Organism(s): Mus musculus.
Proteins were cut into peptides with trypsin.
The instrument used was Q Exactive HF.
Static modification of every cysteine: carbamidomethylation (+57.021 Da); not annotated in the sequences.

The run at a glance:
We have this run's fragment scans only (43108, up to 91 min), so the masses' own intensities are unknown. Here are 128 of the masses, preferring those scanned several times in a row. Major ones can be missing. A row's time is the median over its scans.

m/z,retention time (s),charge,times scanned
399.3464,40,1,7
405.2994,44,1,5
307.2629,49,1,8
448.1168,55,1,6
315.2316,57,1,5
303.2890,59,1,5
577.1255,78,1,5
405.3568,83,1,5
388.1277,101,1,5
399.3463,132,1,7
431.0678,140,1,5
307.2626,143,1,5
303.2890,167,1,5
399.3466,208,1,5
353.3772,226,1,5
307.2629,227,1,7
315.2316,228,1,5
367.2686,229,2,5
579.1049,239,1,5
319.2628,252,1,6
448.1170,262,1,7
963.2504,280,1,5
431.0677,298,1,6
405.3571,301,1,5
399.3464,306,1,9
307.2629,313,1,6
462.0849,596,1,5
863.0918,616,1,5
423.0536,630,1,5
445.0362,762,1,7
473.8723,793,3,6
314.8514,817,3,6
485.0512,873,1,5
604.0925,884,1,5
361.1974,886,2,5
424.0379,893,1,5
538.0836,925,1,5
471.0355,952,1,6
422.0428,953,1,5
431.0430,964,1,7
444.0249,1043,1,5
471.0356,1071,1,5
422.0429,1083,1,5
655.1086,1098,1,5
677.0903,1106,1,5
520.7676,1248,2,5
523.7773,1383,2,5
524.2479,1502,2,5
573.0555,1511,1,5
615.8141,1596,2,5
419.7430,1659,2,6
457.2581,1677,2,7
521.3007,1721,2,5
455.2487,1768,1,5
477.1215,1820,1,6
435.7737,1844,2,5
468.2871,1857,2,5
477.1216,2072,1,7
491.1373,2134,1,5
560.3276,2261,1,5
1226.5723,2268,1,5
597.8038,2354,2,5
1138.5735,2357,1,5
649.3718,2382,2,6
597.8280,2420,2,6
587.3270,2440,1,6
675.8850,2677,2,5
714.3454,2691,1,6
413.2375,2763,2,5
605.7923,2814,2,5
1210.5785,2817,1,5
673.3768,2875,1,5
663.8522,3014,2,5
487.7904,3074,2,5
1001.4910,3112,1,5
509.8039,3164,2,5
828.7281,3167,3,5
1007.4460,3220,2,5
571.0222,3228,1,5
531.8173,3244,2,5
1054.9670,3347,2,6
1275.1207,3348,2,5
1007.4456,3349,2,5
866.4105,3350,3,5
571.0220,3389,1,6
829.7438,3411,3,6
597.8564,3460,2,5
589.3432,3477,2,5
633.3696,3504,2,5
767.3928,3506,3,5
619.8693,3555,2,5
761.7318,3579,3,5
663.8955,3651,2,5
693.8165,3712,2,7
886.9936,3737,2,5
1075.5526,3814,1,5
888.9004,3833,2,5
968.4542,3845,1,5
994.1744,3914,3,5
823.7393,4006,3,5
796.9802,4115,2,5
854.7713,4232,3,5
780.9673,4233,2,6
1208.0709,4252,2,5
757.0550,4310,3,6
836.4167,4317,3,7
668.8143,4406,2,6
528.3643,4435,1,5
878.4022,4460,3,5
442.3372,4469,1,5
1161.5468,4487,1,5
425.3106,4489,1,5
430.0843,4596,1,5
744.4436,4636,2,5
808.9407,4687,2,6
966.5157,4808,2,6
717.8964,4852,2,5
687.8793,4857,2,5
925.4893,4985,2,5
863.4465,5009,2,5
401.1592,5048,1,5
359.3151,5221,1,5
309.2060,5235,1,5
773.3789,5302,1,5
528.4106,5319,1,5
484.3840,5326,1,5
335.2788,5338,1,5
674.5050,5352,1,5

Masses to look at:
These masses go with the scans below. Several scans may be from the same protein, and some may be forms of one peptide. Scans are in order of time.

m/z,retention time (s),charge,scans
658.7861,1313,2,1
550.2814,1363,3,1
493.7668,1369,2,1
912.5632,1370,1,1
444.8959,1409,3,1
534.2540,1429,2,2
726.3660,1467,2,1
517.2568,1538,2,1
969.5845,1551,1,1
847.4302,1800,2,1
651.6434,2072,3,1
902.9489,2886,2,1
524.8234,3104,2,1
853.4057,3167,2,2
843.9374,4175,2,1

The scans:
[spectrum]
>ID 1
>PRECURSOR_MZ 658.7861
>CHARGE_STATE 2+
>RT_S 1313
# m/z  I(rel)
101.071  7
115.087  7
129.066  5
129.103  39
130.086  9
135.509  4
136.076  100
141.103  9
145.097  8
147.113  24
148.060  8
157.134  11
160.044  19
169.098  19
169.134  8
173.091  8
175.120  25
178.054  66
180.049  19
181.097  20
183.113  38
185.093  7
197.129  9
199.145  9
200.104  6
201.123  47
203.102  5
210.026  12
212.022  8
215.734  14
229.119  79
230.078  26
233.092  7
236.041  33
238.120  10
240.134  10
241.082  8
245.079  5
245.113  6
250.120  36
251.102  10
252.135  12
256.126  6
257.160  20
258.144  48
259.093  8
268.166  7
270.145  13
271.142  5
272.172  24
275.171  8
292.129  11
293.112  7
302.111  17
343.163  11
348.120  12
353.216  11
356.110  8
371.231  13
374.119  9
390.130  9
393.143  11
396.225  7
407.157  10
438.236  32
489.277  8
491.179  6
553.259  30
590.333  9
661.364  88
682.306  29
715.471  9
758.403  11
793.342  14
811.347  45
First choice: IDNYEEDYQK
Est. probability: 0.99
Close rivals: -
From: Spectrin beta chain, non-erythrocytic 1 (Sptbn1, Q62261)
Labelled peaks: 147.113 y1, 275.171 y2, 438.236 y3, 553.259 y4, 682.306 y5, 811.347 y6, 229.119 b2, 343.163 b3, 129.103 y1-H2O, 130.086 y1-NH3, 257.160 y2-H2O, 258.144 y2-NH3, 793.342 y6-H2O, 201.123 a2, 356.110 internal EED-H2O, 374.119 internal EED, 393.143 internal DNY, 407.157 internal NYE, 101.071 Imm-Q, 136.076 Imm-Y

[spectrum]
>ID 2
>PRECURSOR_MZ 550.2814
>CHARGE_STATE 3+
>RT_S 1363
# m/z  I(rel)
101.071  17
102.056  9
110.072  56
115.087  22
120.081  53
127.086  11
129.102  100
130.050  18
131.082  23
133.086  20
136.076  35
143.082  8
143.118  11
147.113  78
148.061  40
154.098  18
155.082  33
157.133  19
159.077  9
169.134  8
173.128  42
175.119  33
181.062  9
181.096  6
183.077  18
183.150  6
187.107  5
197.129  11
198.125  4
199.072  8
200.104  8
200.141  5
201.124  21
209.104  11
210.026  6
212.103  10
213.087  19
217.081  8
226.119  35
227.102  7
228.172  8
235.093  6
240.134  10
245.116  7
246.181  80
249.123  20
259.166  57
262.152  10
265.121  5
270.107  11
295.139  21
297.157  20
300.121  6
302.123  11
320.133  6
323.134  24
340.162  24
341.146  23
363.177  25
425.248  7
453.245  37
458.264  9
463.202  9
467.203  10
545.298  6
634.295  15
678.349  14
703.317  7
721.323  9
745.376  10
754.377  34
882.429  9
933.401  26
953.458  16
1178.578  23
First choice: QASALPQAHAESPDVK
Est. probability: 0.99
Close rivals: -
From: Spectrin beta chain, non-erythrocytic 1 (Sptbn1, Q62261)
Labelled peaks: 147.113 y1, 246.181 y2, 458.264 y4, 545.298 y5, 745.376 y7, 882.429 y8, 953.458 y9, 1178.578 y11, 200.104 b2, 129.102 y1-H2O, 228.172 y2-H2O, 183.077 b2-NH3, 270.107 b3-NH3, 340.162 b4-H2O, 341.146 b4-NH3, 453.245 b5-H2O, 678.349 b7-H2O, 101.071 a1, 297.157 internal PQA, 300.121 internal SPD, 634.295 internal PQAHAE, 102.056 Imm-E, 110.072 Imm-H

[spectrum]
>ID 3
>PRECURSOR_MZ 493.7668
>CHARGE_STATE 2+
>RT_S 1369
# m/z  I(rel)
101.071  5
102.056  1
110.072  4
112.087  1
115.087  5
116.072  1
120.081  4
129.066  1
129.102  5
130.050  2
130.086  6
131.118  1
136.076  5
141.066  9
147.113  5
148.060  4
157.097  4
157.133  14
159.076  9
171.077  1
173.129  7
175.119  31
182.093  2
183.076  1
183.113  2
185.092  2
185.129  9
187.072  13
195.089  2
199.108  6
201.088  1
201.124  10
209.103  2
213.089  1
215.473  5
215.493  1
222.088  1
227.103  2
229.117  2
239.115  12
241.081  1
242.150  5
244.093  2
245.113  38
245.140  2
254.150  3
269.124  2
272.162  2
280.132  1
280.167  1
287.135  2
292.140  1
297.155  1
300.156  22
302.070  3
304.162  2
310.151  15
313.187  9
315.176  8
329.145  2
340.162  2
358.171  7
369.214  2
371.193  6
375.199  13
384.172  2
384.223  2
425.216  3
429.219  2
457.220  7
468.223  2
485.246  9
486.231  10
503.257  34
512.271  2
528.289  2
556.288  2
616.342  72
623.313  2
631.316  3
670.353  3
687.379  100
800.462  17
First choice: ADIAIQAER
Est. probability: 0.99
Close rivals: -
From: Spectrin beta chain, non-erythrocytic 1 (Sptbn1, Q62261)
Labelled peaks: 175.119 y1, 304.162 y2, 375.199 y3, 503.257 y4, 616.342 y5, 687.379 y6, 800.462 y7, 187.072 b2, 300.156 b3, 371.193 b4, 287.135 y2-NH3, 358.171 y3-NH3, 485.246 y4-H2O, 486.231 y4-NH3, 670.353 y6-NH3, 159.076 a2, 272.162 a3, 157.133 internal IA-CO, 183.076 internal AE-H2O, 185.129 internal IA, 201.088 internal AE, 201.124 internal DI-CO, 229.117 internal DI, 242.150 internal IQ, 313.187 internal AIQ, 329.145 internal QAE, 384.223 internal AIQA, 101.071 Imm-Q, 102.056 Imm-E, 112.087 Imm-R-NH3

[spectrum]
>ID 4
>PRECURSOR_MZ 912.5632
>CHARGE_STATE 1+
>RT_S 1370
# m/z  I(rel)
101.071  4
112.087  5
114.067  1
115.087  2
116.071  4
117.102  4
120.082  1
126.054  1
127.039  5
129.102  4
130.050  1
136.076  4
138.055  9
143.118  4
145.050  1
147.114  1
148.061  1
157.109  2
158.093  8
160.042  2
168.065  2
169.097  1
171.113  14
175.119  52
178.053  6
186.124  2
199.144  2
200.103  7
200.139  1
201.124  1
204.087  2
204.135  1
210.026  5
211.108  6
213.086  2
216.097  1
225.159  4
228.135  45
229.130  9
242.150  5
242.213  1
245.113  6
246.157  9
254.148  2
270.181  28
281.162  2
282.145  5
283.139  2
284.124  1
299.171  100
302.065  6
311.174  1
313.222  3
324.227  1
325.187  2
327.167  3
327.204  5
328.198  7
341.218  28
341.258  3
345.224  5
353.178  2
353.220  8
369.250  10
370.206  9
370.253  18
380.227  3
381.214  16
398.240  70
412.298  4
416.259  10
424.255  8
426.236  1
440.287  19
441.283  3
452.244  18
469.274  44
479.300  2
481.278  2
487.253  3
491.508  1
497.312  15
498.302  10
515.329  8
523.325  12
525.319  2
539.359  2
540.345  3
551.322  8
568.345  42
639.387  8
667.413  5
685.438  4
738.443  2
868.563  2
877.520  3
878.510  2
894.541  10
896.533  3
First choice: VQAVVAVAR
Est. probability: 0.99
Close rivals: -
From: Spectrin beta chain, non-erythrocytic 1 (Sptbn1, Q62261)
Labelled peaks: 175.119 y1, 246.157 y2, 345.224 y3, 416.259 y4, 515.329 y5, 685.438 y7, 228.135 b2, 299.171 b3, 398.240 b4, 497.312 b5, 568.345 b6, 667.413 b7, 738.443 b8, 157.109 y1-H2O, 498.302 y5-NH3, 380.227 b4-H2O, 381.214 b4-NH3, 479.300 b5-H2O, 551.322 b6-NH3, 200.139 a2, 894.541 parent-H2O, 143.118 internal AV-CO, 171.113 internal AV, 199.144 internal VV, 200.103 internal QA, 242.150 internal AVA, 270.181 internal AVV, 341.218 internal AVVA, 369.250 internal VVAV, 101.071 Imm-Q, 112.087 Imm-R-NH3

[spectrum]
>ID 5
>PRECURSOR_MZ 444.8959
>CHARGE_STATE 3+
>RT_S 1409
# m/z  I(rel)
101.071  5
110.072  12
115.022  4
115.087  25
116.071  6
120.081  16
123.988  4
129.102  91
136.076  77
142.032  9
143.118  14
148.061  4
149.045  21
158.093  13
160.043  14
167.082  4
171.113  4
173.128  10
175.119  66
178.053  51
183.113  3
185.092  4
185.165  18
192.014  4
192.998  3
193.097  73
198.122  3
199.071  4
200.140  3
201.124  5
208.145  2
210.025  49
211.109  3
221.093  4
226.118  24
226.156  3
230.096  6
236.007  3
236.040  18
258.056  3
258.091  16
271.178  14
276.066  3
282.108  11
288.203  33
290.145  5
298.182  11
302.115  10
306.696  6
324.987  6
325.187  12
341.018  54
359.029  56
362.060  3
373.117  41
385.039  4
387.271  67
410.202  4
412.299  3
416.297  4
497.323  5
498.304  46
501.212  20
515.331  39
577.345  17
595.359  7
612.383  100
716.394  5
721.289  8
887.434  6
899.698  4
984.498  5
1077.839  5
First choice: GYKPCDPQVIR
Est. probability: 0.99
Close rivals: -
From: Spectrin beta chain, non-erythrocytic 1 (Sptbn1, Q62261)
Labelled peaks: 175.119 y1, 288.203 y2, 387.271 y3, 515.331 y4, 612.383 y5, 306.696 y5++, 887.434 y7, 984.498 y8, 221.093 b2, 721.289 b6, 158.093 y1-NH3, 271.178 y2-NH3, 497.323 y4-H2O, 498.304 y4-NH3, 595.359 y5-NH3, 298.182 y5-NH3++, 193.097 a2, 198.122 internal PQ-CO, 226.118 internal PQ, 226.156 internal KP, 230.096 internal PC-CO, 258.091 internal PC, 276.066 internal CD, 325.187 internal PQV, 373.117 internal PCD, 501.212 internal KPCD, 101.071 Imm-Q, 136.076 Imm-Y

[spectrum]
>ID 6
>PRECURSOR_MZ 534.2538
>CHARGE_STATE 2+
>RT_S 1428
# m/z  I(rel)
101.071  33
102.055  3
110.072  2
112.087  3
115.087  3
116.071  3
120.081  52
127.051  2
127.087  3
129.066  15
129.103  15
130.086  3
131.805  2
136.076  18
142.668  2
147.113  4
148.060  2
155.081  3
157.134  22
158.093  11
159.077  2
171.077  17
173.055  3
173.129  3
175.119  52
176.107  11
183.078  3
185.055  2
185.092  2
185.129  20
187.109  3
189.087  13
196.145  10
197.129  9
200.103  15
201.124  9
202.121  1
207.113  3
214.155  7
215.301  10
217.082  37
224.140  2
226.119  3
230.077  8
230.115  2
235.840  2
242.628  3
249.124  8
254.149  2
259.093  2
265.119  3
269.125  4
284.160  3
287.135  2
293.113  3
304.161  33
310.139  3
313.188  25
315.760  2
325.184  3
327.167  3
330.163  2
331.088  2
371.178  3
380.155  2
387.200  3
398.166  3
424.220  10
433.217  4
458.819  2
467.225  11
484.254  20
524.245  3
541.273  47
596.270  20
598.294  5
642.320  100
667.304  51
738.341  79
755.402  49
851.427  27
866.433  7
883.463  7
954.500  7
First choice: TDIAAYEER
Est. probability: 0.98
Close rivals: -
From: Spectrin beta chain, non-erythrocytic 1 (Sptbn1, Q62261)
Labelled peaks: 175.119 y1, 304.161 y2, 596.270 y4, 667.304 y5, 738.341 y6, 851.427 y7, 217.082 b2, 330.163 b3, 158.093 y1-NH3, 287.135 y2-NH3, 189.087 a2, 102.055 Imm-E, 112.087 Imm-R-NH3, 136.076 Imm-Y

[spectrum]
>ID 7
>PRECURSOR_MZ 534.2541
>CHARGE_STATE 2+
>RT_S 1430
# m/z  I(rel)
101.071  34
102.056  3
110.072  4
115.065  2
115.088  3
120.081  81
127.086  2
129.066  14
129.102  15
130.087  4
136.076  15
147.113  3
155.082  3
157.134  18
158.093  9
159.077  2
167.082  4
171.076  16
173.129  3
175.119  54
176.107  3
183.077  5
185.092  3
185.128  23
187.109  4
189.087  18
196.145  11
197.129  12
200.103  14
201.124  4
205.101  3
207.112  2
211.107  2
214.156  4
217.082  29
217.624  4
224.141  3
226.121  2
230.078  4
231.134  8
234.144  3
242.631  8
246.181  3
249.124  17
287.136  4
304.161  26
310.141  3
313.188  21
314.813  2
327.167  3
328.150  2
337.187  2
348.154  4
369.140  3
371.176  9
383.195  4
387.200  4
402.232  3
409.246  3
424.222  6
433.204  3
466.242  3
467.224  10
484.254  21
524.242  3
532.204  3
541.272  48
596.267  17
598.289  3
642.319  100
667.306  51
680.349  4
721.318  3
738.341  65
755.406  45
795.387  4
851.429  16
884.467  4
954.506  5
Same precursor as scan 6 and at about the same time. The peaks in common include that scan's b2, y1, y2, y4, y5, y6 and y7.
First choice: TDIAAYEER
Est. probability: 0.99
Close rivals: -
From: Spectrin beta chain, non-erythrocytic 1 (Sptbn1, Q62261)
Labelled peaks: 175.119 y1, 304.161 y2, 433.204 y3, 596.267 y4, 667.306 y5, 738.341 y6, 851.429 y7, 217.082 b2, 158.093 y1-NH3, 287.136 y2-NH3, 721.318 y6-NH3, 383.195 b4-H2O, 189.087 a2, 102.056 Imm-E, 136.076 Imm-Y

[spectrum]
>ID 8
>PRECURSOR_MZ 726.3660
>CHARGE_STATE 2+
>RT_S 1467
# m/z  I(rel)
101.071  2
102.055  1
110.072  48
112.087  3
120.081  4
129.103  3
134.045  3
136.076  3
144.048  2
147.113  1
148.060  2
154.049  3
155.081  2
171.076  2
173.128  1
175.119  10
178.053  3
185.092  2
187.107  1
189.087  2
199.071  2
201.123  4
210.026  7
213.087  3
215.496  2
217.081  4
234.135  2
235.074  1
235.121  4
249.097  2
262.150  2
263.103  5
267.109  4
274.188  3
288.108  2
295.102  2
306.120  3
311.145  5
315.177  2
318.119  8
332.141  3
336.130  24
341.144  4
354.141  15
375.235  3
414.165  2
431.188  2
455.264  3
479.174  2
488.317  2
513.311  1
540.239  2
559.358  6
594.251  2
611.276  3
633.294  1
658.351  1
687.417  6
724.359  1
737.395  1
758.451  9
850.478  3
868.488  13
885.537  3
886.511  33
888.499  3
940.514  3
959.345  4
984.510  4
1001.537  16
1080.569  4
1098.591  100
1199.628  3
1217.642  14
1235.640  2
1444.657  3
First choice: SEHPDQAQAILSR
Est. probability: 0.99
Close rivals: -
From: Spectrin beta chain, non-erythrocytic 1 (Sptbn1, Q62261)
Labelled peaks: 175.119 y1, 262.150 y2, 375.235 y3, 488.317 y4, 559.358 y5, 687.417 y6, 758.451 y7, 886.511 y8, 1001.537 y9, 1098.591 y10, 1235.640 y11, 217.081 b2, 354.141 b3, 984.510 y9-NH3, 1217.642 y11-H2O, 199.071 b2-H2O, 336.130 b3-H2O, 189.087 a2, 173.128 internal LS-CO, 185.092 internal PD-CO, 201.123 internal LS, 213.087 internal PD, 235.121 internal HP, 249.097 internal EH-H2O, 267.109 internal EH, 341.144 internal PDQ, 540.239 internal PDQAQ, 611.276 internal PDQAQA, 101.071 Imm-Q, 102.055 Imm-E, 110.072 Imm-H, 112.087 Imm-R-NH3

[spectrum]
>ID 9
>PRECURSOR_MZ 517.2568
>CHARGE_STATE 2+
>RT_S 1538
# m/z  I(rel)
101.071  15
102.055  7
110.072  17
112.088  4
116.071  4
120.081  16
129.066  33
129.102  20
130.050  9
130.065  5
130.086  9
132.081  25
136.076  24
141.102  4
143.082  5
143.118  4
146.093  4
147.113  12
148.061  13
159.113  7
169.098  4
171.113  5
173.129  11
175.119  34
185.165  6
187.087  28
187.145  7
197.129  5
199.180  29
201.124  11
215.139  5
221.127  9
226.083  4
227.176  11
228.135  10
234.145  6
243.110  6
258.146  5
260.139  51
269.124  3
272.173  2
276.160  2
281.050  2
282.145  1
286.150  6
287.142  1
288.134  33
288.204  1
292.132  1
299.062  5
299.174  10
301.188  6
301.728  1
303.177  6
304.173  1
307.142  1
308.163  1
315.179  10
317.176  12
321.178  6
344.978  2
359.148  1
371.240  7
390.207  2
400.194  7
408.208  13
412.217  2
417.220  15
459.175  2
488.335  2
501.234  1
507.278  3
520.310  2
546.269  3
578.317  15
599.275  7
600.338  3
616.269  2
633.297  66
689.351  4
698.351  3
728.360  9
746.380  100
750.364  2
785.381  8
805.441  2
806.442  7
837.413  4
First choice: TWLSENQR
Est. probability: 0.99
Close rivals: -
From: Spectrin beta chain, non-erythrocytic 1 (Sptbn1, Q62261)
Labelled peaks: 175.119 y1, 303.177 y2, 417.220 y3, 546.269 y4, 633.297 y5, 746.380 y6, 288.134 b2, 286.150 y2-NH3, 400.194 y3-NH3, 616.269 y5-NH3, 728.360 y6-H2O, 599.275 b5-H2O, 260.139 a2, 101.071 Imm-Q, 102.055 Imm-E, 112.088 Imm-R-NH3

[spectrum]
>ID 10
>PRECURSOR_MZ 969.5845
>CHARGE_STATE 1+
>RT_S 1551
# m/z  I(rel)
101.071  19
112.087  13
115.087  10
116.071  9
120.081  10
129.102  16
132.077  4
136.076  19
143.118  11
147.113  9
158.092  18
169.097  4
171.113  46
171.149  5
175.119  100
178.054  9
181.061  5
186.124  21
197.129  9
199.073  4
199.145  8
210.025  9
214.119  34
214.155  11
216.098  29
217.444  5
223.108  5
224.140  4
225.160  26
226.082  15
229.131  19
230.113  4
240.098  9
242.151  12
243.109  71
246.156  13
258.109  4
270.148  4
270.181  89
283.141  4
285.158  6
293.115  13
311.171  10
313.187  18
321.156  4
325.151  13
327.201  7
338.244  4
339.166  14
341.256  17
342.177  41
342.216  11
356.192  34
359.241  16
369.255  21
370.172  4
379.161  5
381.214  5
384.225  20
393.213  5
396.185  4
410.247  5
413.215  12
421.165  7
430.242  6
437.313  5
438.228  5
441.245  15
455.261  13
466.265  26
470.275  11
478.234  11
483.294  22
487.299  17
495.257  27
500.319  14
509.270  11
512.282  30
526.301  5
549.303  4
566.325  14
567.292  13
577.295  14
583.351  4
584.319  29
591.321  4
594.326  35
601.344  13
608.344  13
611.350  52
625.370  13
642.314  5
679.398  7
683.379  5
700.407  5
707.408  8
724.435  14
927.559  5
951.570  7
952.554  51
First choice: VAVVNQIAR
Est. probability: 0.99
Close rivals: -
From: Spectrin beta chain, non-erythrocytic 1 (Sptbn1, Q62261)
Labelled peaks: 175.119 y1, 246.156 y2, 359.241 y3, 487.299 y4, 601.344 y5, 700.407 y6, 171.113 b2, 270.181 b3, 483.294 b5, 611.350 b6, 724.435 b7, 470.275 y4-NH3, 584.319 y5-NH3, 683.379 y6-NH3, 466.265 b5-NH3, 594.326 b6-NH3, 707.408 b7-NH3, 143.118 a2, 951.570 parent-H2O, 952.554 parent-NH3, 313.187 internal VVN, 342.177 internal VNQ, 356.192 internal NQI, 384.225 internal AVVN, 441.245 internal VVNQ, 455.261 internal VNQI, 101.071 Imm-Q, 112.087 Imm-R-NH3

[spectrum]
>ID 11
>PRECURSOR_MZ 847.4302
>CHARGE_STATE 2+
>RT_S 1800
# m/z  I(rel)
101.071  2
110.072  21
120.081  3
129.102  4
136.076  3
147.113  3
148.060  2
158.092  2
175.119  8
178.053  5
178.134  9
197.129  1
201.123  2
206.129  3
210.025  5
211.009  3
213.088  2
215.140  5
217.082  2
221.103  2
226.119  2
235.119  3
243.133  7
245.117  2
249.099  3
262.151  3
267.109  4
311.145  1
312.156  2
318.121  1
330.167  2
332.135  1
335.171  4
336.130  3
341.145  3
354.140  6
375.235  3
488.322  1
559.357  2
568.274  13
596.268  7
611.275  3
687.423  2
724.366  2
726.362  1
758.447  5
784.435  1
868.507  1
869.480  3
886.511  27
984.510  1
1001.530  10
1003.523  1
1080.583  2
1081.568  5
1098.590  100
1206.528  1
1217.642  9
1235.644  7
Relative to scan 8, this peptide measures about 242.13 Da heavier. Recurring here: that scan's y4, y5, y6, y7, y8, y9, y10 and y11. Moved by the same mass: that scan's b3 to 596.268 (b5 here).
First choice: LESEHPDQAQAILSR
Est. probability: 0.99
Close rivals: -
From: Spectrin beta chain, non-erythrocytic 1 (Sptbn1, Q62261)
Labelled peaks: 175.119 y1, 262.151 y2, 375.235 y3, 488.322 y4, 559.357 y5, 687.423 y6, 758.447 y7, 886.511 y8, 1001.530 y9, 1098.590 y10, 1235.644 y11, 726.362 y13++, 243.133 b2, 330.167 b3, 596.268 b5, 1206.528 b11, 158.092 y1-NH3, 868.507 y8-H2O, 869.480 y8-NH3, 984.510 y9-NH3, 1080.583 y10-H2O, 1081.568 y10-NH3, 1217.642 y11-H2O, 312.156 b3-H2O, 215.140 a2, 568.274 a5, 201.123 internal LS, 213.088 internal PD, 217.082 internal ES, 235.119 internal HP, 249.099 internal EH-H2O, 267.109 internal EH, 336.130 internal SEH-H2O, 341.145 internal PDQ, 354.140 internal SEH, 611.275 internal PDQAQA, 101.071 Imm-Q, 110.072 Imm-H

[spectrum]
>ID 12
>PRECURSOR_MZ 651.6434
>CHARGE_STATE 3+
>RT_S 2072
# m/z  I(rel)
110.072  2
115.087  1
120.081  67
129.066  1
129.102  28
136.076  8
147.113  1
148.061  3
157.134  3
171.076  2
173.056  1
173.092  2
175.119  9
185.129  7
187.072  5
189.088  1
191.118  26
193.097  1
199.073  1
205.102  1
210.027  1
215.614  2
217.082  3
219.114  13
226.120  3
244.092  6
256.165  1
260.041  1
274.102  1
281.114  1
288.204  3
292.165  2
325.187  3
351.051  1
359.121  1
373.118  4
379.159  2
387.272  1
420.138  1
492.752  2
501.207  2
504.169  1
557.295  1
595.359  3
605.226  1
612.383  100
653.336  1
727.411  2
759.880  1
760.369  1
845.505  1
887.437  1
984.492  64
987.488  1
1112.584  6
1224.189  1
Compared with scan 5, this peptide measures about 620.24 Da heavier. Recurring here: that scan's y1, y2, y3, y5, y7 and y8.
First choice: FATDGEGYKPCDPQVIR
Est. probability: 0.99
Close rivals: -
From: Spectrin beta chain, non-erythrocytic 1 (Sptbn1, Q62261)
Labelled peaks: 175.119 y1, 288.204 y2, 387.272 y3, 612.383 y5, 727.411 y6, 887.437 y7, 984.492 y8, 492.752 y8++, 1112.584 y9, 759.880 y13++, 219.114 b2, 595.359 y5-NH3, 191.118 a2, 292.165 a3, 173.056 internal DG, 173.092 internal AT, 187.072 internal GE, 189.088 internal TD-CO, 199.073 internal TD-H2O, 217.082 internal TD, 226.120 internal PQ, 244.092 internal GEG, 274.102 internal TDG, 325.187 internal PQV, 359.121 internal DGEG, 373.118 internal PCD, 120.081 Imm-F, 136.076 Imm-Y

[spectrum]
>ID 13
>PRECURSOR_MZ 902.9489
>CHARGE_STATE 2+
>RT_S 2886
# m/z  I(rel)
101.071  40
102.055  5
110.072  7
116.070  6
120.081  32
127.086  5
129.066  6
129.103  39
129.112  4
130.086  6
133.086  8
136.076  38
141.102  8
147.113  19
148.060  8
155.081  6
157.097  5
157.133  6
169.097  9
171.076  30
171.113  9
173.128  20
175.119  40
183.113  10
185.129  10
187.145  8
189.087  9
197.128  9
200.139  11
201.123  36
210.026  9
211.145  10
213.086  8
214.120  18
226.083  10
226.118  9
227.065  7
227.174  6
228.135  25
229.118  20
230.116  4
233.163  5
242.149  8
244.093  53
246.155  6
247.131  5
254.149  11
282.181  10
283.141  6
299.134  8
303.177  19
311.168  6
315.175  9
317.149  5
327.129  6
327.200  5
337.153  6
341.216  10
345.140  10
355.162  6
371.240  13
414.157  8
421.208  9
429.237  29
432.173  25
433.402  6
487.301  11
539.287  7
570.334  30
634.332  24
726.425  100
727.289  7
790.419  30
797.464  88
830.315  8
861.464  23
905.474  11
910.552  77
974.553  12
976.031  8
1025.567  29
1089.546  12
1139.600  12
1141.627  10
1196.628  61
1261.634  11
First choice: STQDLGNDLAGVM(ox)ALQR
Est. probability: 0.99
Close rivals: -
From: Spectrin beta chain, non-erythrocytic 1 (Sptbn1, Q62261)
Labelled peaks: 175.119 y1, 303.177 y2, 487.301 y4, 634.332 y5, 790.419 y7, 861.464 y8, 974.553 y9, 189.087 b2, 317.149 b3, 432.173 b4, 570.334 y5-CH4SO, 726.425 y7-CH4SO, 797.464 y8-CH4SO, 910.552 y9-CH4SO, 171.076 b2-H2O, 299.134 b3-H2O, 414.157 b4-H2O, 101.071 Imm-Q

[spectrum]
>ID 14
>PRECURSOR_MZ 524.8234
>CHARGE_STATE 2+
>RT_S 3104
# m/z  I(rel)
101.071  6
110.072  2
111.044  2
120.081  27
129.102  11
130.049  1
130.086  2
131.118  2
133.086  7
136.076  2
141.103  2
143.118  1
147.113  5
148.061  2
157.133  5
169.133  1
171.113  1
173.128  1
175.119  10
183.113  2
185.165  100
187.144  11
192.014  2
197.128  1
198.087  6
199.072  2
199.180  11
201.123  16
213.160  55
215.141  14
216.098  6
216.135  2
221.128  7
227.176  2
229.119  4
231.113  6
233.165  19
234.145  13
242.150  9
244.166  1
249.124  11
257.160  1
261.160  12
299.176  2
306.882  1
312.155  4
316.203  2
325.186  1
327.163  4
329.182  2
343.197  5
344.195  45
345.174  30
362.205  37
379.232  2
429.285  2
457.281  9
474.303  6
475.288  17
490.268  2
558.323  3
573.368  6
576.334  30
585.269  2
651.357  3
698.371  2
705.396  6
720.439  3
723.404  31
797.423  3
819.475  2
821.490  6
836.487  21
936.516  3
First choice: VLLFTIQSK
Est. probability: 0.99
Close rivals: -
From: Spectrin beta chain, non-erythrocytic 1 (Sptbn1, Q62261)
Labelled peaks: 147.113 y1, 234.145 y2, 362.205 y3, 475.288 y4, 576.334 y5, 723.404 y6, 836.487 y7, 213.160 b2, 129.102 y1-H2O, 130.086 y1-NH3, 216.135 y2-H2O, 344.195 y3-H2O, 345.174 y3-NH3, 457.281 y4-H2O, 558.323 y5-H2O, 705.396 y6-H2O, 185.165 a2, 187.144 internal TI-CO, 197.128 internal TI-H2O, 198.087 internal QS-H2O, 199.180 internal LL-CO, 215.141 internal TI, 216.098 internal QS, 221.128 internal FT-CO, 227.176 internal LL, 231.113 internal FT-H2O, 233.165 internal LF-CO, 242.150 internal IQ, 249.124 internal FT, 261.160 internal LF, 325.186 internal TIQ-H2O, 329.182 internal IQS, 343.197 internal TIQ, 490.268 internal FTIQ, 101.071 Imm-Q, 120.081 Imm-F

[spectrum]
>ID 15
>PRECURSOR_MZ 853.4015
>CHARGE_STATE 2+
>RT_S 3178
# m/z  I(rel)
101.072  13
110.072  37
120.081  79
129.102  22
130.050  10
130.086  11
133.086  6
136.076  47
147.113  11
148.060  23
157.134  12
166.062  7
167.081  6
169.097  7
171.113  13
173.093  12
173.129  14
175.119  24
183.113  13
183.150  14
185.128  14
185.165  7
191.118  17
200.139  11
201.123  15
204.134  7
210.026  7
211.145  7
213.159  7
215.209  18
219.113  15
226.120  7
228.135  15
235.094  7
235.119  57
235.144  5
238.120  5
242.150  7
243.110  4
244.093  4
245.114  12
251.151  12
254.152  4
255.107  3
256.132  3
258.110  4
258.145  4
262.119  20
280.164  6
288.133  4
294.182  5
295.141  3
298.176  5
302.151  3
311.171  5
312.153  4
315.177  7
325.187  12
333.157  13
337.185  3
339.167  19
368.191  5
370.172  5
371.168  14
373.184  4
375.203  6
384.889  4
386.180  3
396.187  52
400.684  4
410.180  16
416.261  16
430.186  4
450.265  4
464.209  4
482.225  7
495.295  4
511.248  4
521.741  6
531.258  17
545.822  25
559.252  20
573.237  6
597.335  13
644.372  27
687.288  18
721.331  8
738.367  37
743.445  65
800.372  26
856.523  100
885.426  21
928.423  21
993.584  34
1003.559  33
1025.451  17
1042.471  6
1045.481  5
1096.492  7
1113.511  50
First choice: SNAHYNLQNAFNLAE
Est. probability: 0.99
Close rivals: -
From: Spectrin beta chain, non-erythrocytic 1 (Sptbn1, Q62261)
Labelled peaks: 148.060 y1, 410.180 b4, 573.237 b5, 687.288 b6, 800.372 b7, 400.684 b7++, 928.423 b8, 1042.471 b9, 521.741 b9++, 1113.511 b10, 130.050 y1-H2O, 255.107 b3-H2O, 1025.451 b9-NH3, 1096.492 b10-NH3, 333.157 internal NAF, 375.203 internal FNL, 101.072 Imm-Q, 110.072 Imm-H, 120.081 Imm-F, 136.076 Imm-Y

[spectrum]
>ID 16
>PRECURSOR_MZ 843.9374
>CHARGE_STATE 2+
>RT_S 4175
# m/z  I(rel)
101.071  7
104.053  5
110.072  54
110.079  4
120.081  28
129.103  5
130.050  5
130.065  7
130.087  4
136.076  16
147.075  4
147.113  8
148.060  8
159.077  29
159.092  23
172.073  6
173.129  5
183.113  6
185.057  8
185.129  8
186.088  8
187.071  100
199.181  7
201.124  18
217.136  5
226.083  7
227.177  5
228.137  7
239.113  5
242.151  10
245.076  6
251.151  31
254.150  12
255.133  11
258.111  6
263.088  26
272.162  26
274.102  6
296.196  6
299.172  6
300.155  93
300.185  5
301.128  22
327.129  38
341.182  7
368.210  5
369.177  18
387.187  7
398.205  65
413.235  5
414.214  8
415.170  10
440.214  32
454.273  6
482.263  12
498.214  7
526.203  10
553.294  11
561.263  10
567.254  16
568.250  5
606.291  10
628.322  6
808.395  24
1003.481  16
First choice: DALLSALSIQNYHLE
Est. probability: 0.99
Close rivals: -
From: Spectrin beta chain, non-erythrocytic 1 (Sptbn1, Q62261)
Labelled peaks: 148.060 y1, 398.205 y3, 561.263 y4, 1003.481 y8, 187.071 b2, 300.155 b3, 413.235 b4, 130.050 y1-H2O, 482.263 b5-H2O, 553.294 b6-H2O, 159.077 a2, 272.162 a3, 173.129 internal LS-CO, 183.113 internal LS-H2O, 185.129 internal AL, 199.181 internal LL-CO, 201.124 internal LS, 227.177 internal LL, 242.151 internal IQ, 251.151 internal HL, 301.128 internal YH, 414.214 internal YHL, 415.170 internal NYH, 101.071 Imm-Q, 110.072 Imm-H, 136.076 Imm-Y

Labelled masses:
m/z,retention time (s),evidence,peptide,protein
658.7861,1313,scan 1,IDNYEEDYQK,Sptbn1
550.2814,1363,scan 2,QASALPQAHAESPDVK,Sptbn1
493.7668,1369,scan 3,ADIAIQAER,Sptbn1
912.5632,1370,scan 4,VQAVVAVAR,Sptbn1
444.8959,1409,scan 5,GYKPCDPQVIR,Sptbn1
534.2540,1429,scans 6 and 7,TDIAAYEER,Sptbn1
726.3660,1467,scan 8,SEHPDQAQAILSR,Sptbn1
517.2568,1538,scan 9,TWLSENQR,Sptbn1
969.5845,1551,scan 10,VAVVNQIAR,Sptbn1
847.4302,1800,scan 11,LESEHPDQAQAILSR,Sptbn1
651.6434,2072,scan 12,FATDGEGYKPCDPQVIR,Sptbn1
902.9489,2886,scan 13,STQDLGNDLAGVM(ox)ALQR,Sptbn1
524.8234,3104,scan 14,VLLFTIQSK,Sptbn1
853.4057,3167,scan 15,SNAHYNLQNAFNLAE,Sptbn1
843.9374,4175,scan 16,DALLSALSIQNYHLE,Sptbn1

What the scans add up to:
- Scans 1, 2, 3, 4, 5, 6, 7, 8, 9, 10, 11, 12, 13, 14, 15 and 16: 15 peptides of Spectrin beta chain, non-erythrocytic 1 (Sptbn1, Q62261). These scans cover residues 228-242, 364-372, 436-443, 469-486, 575-583, 594-610, 806-821, 905-913, 949-963, 980-996, 1022-1036 and 1111-1120 of its 2363 residues.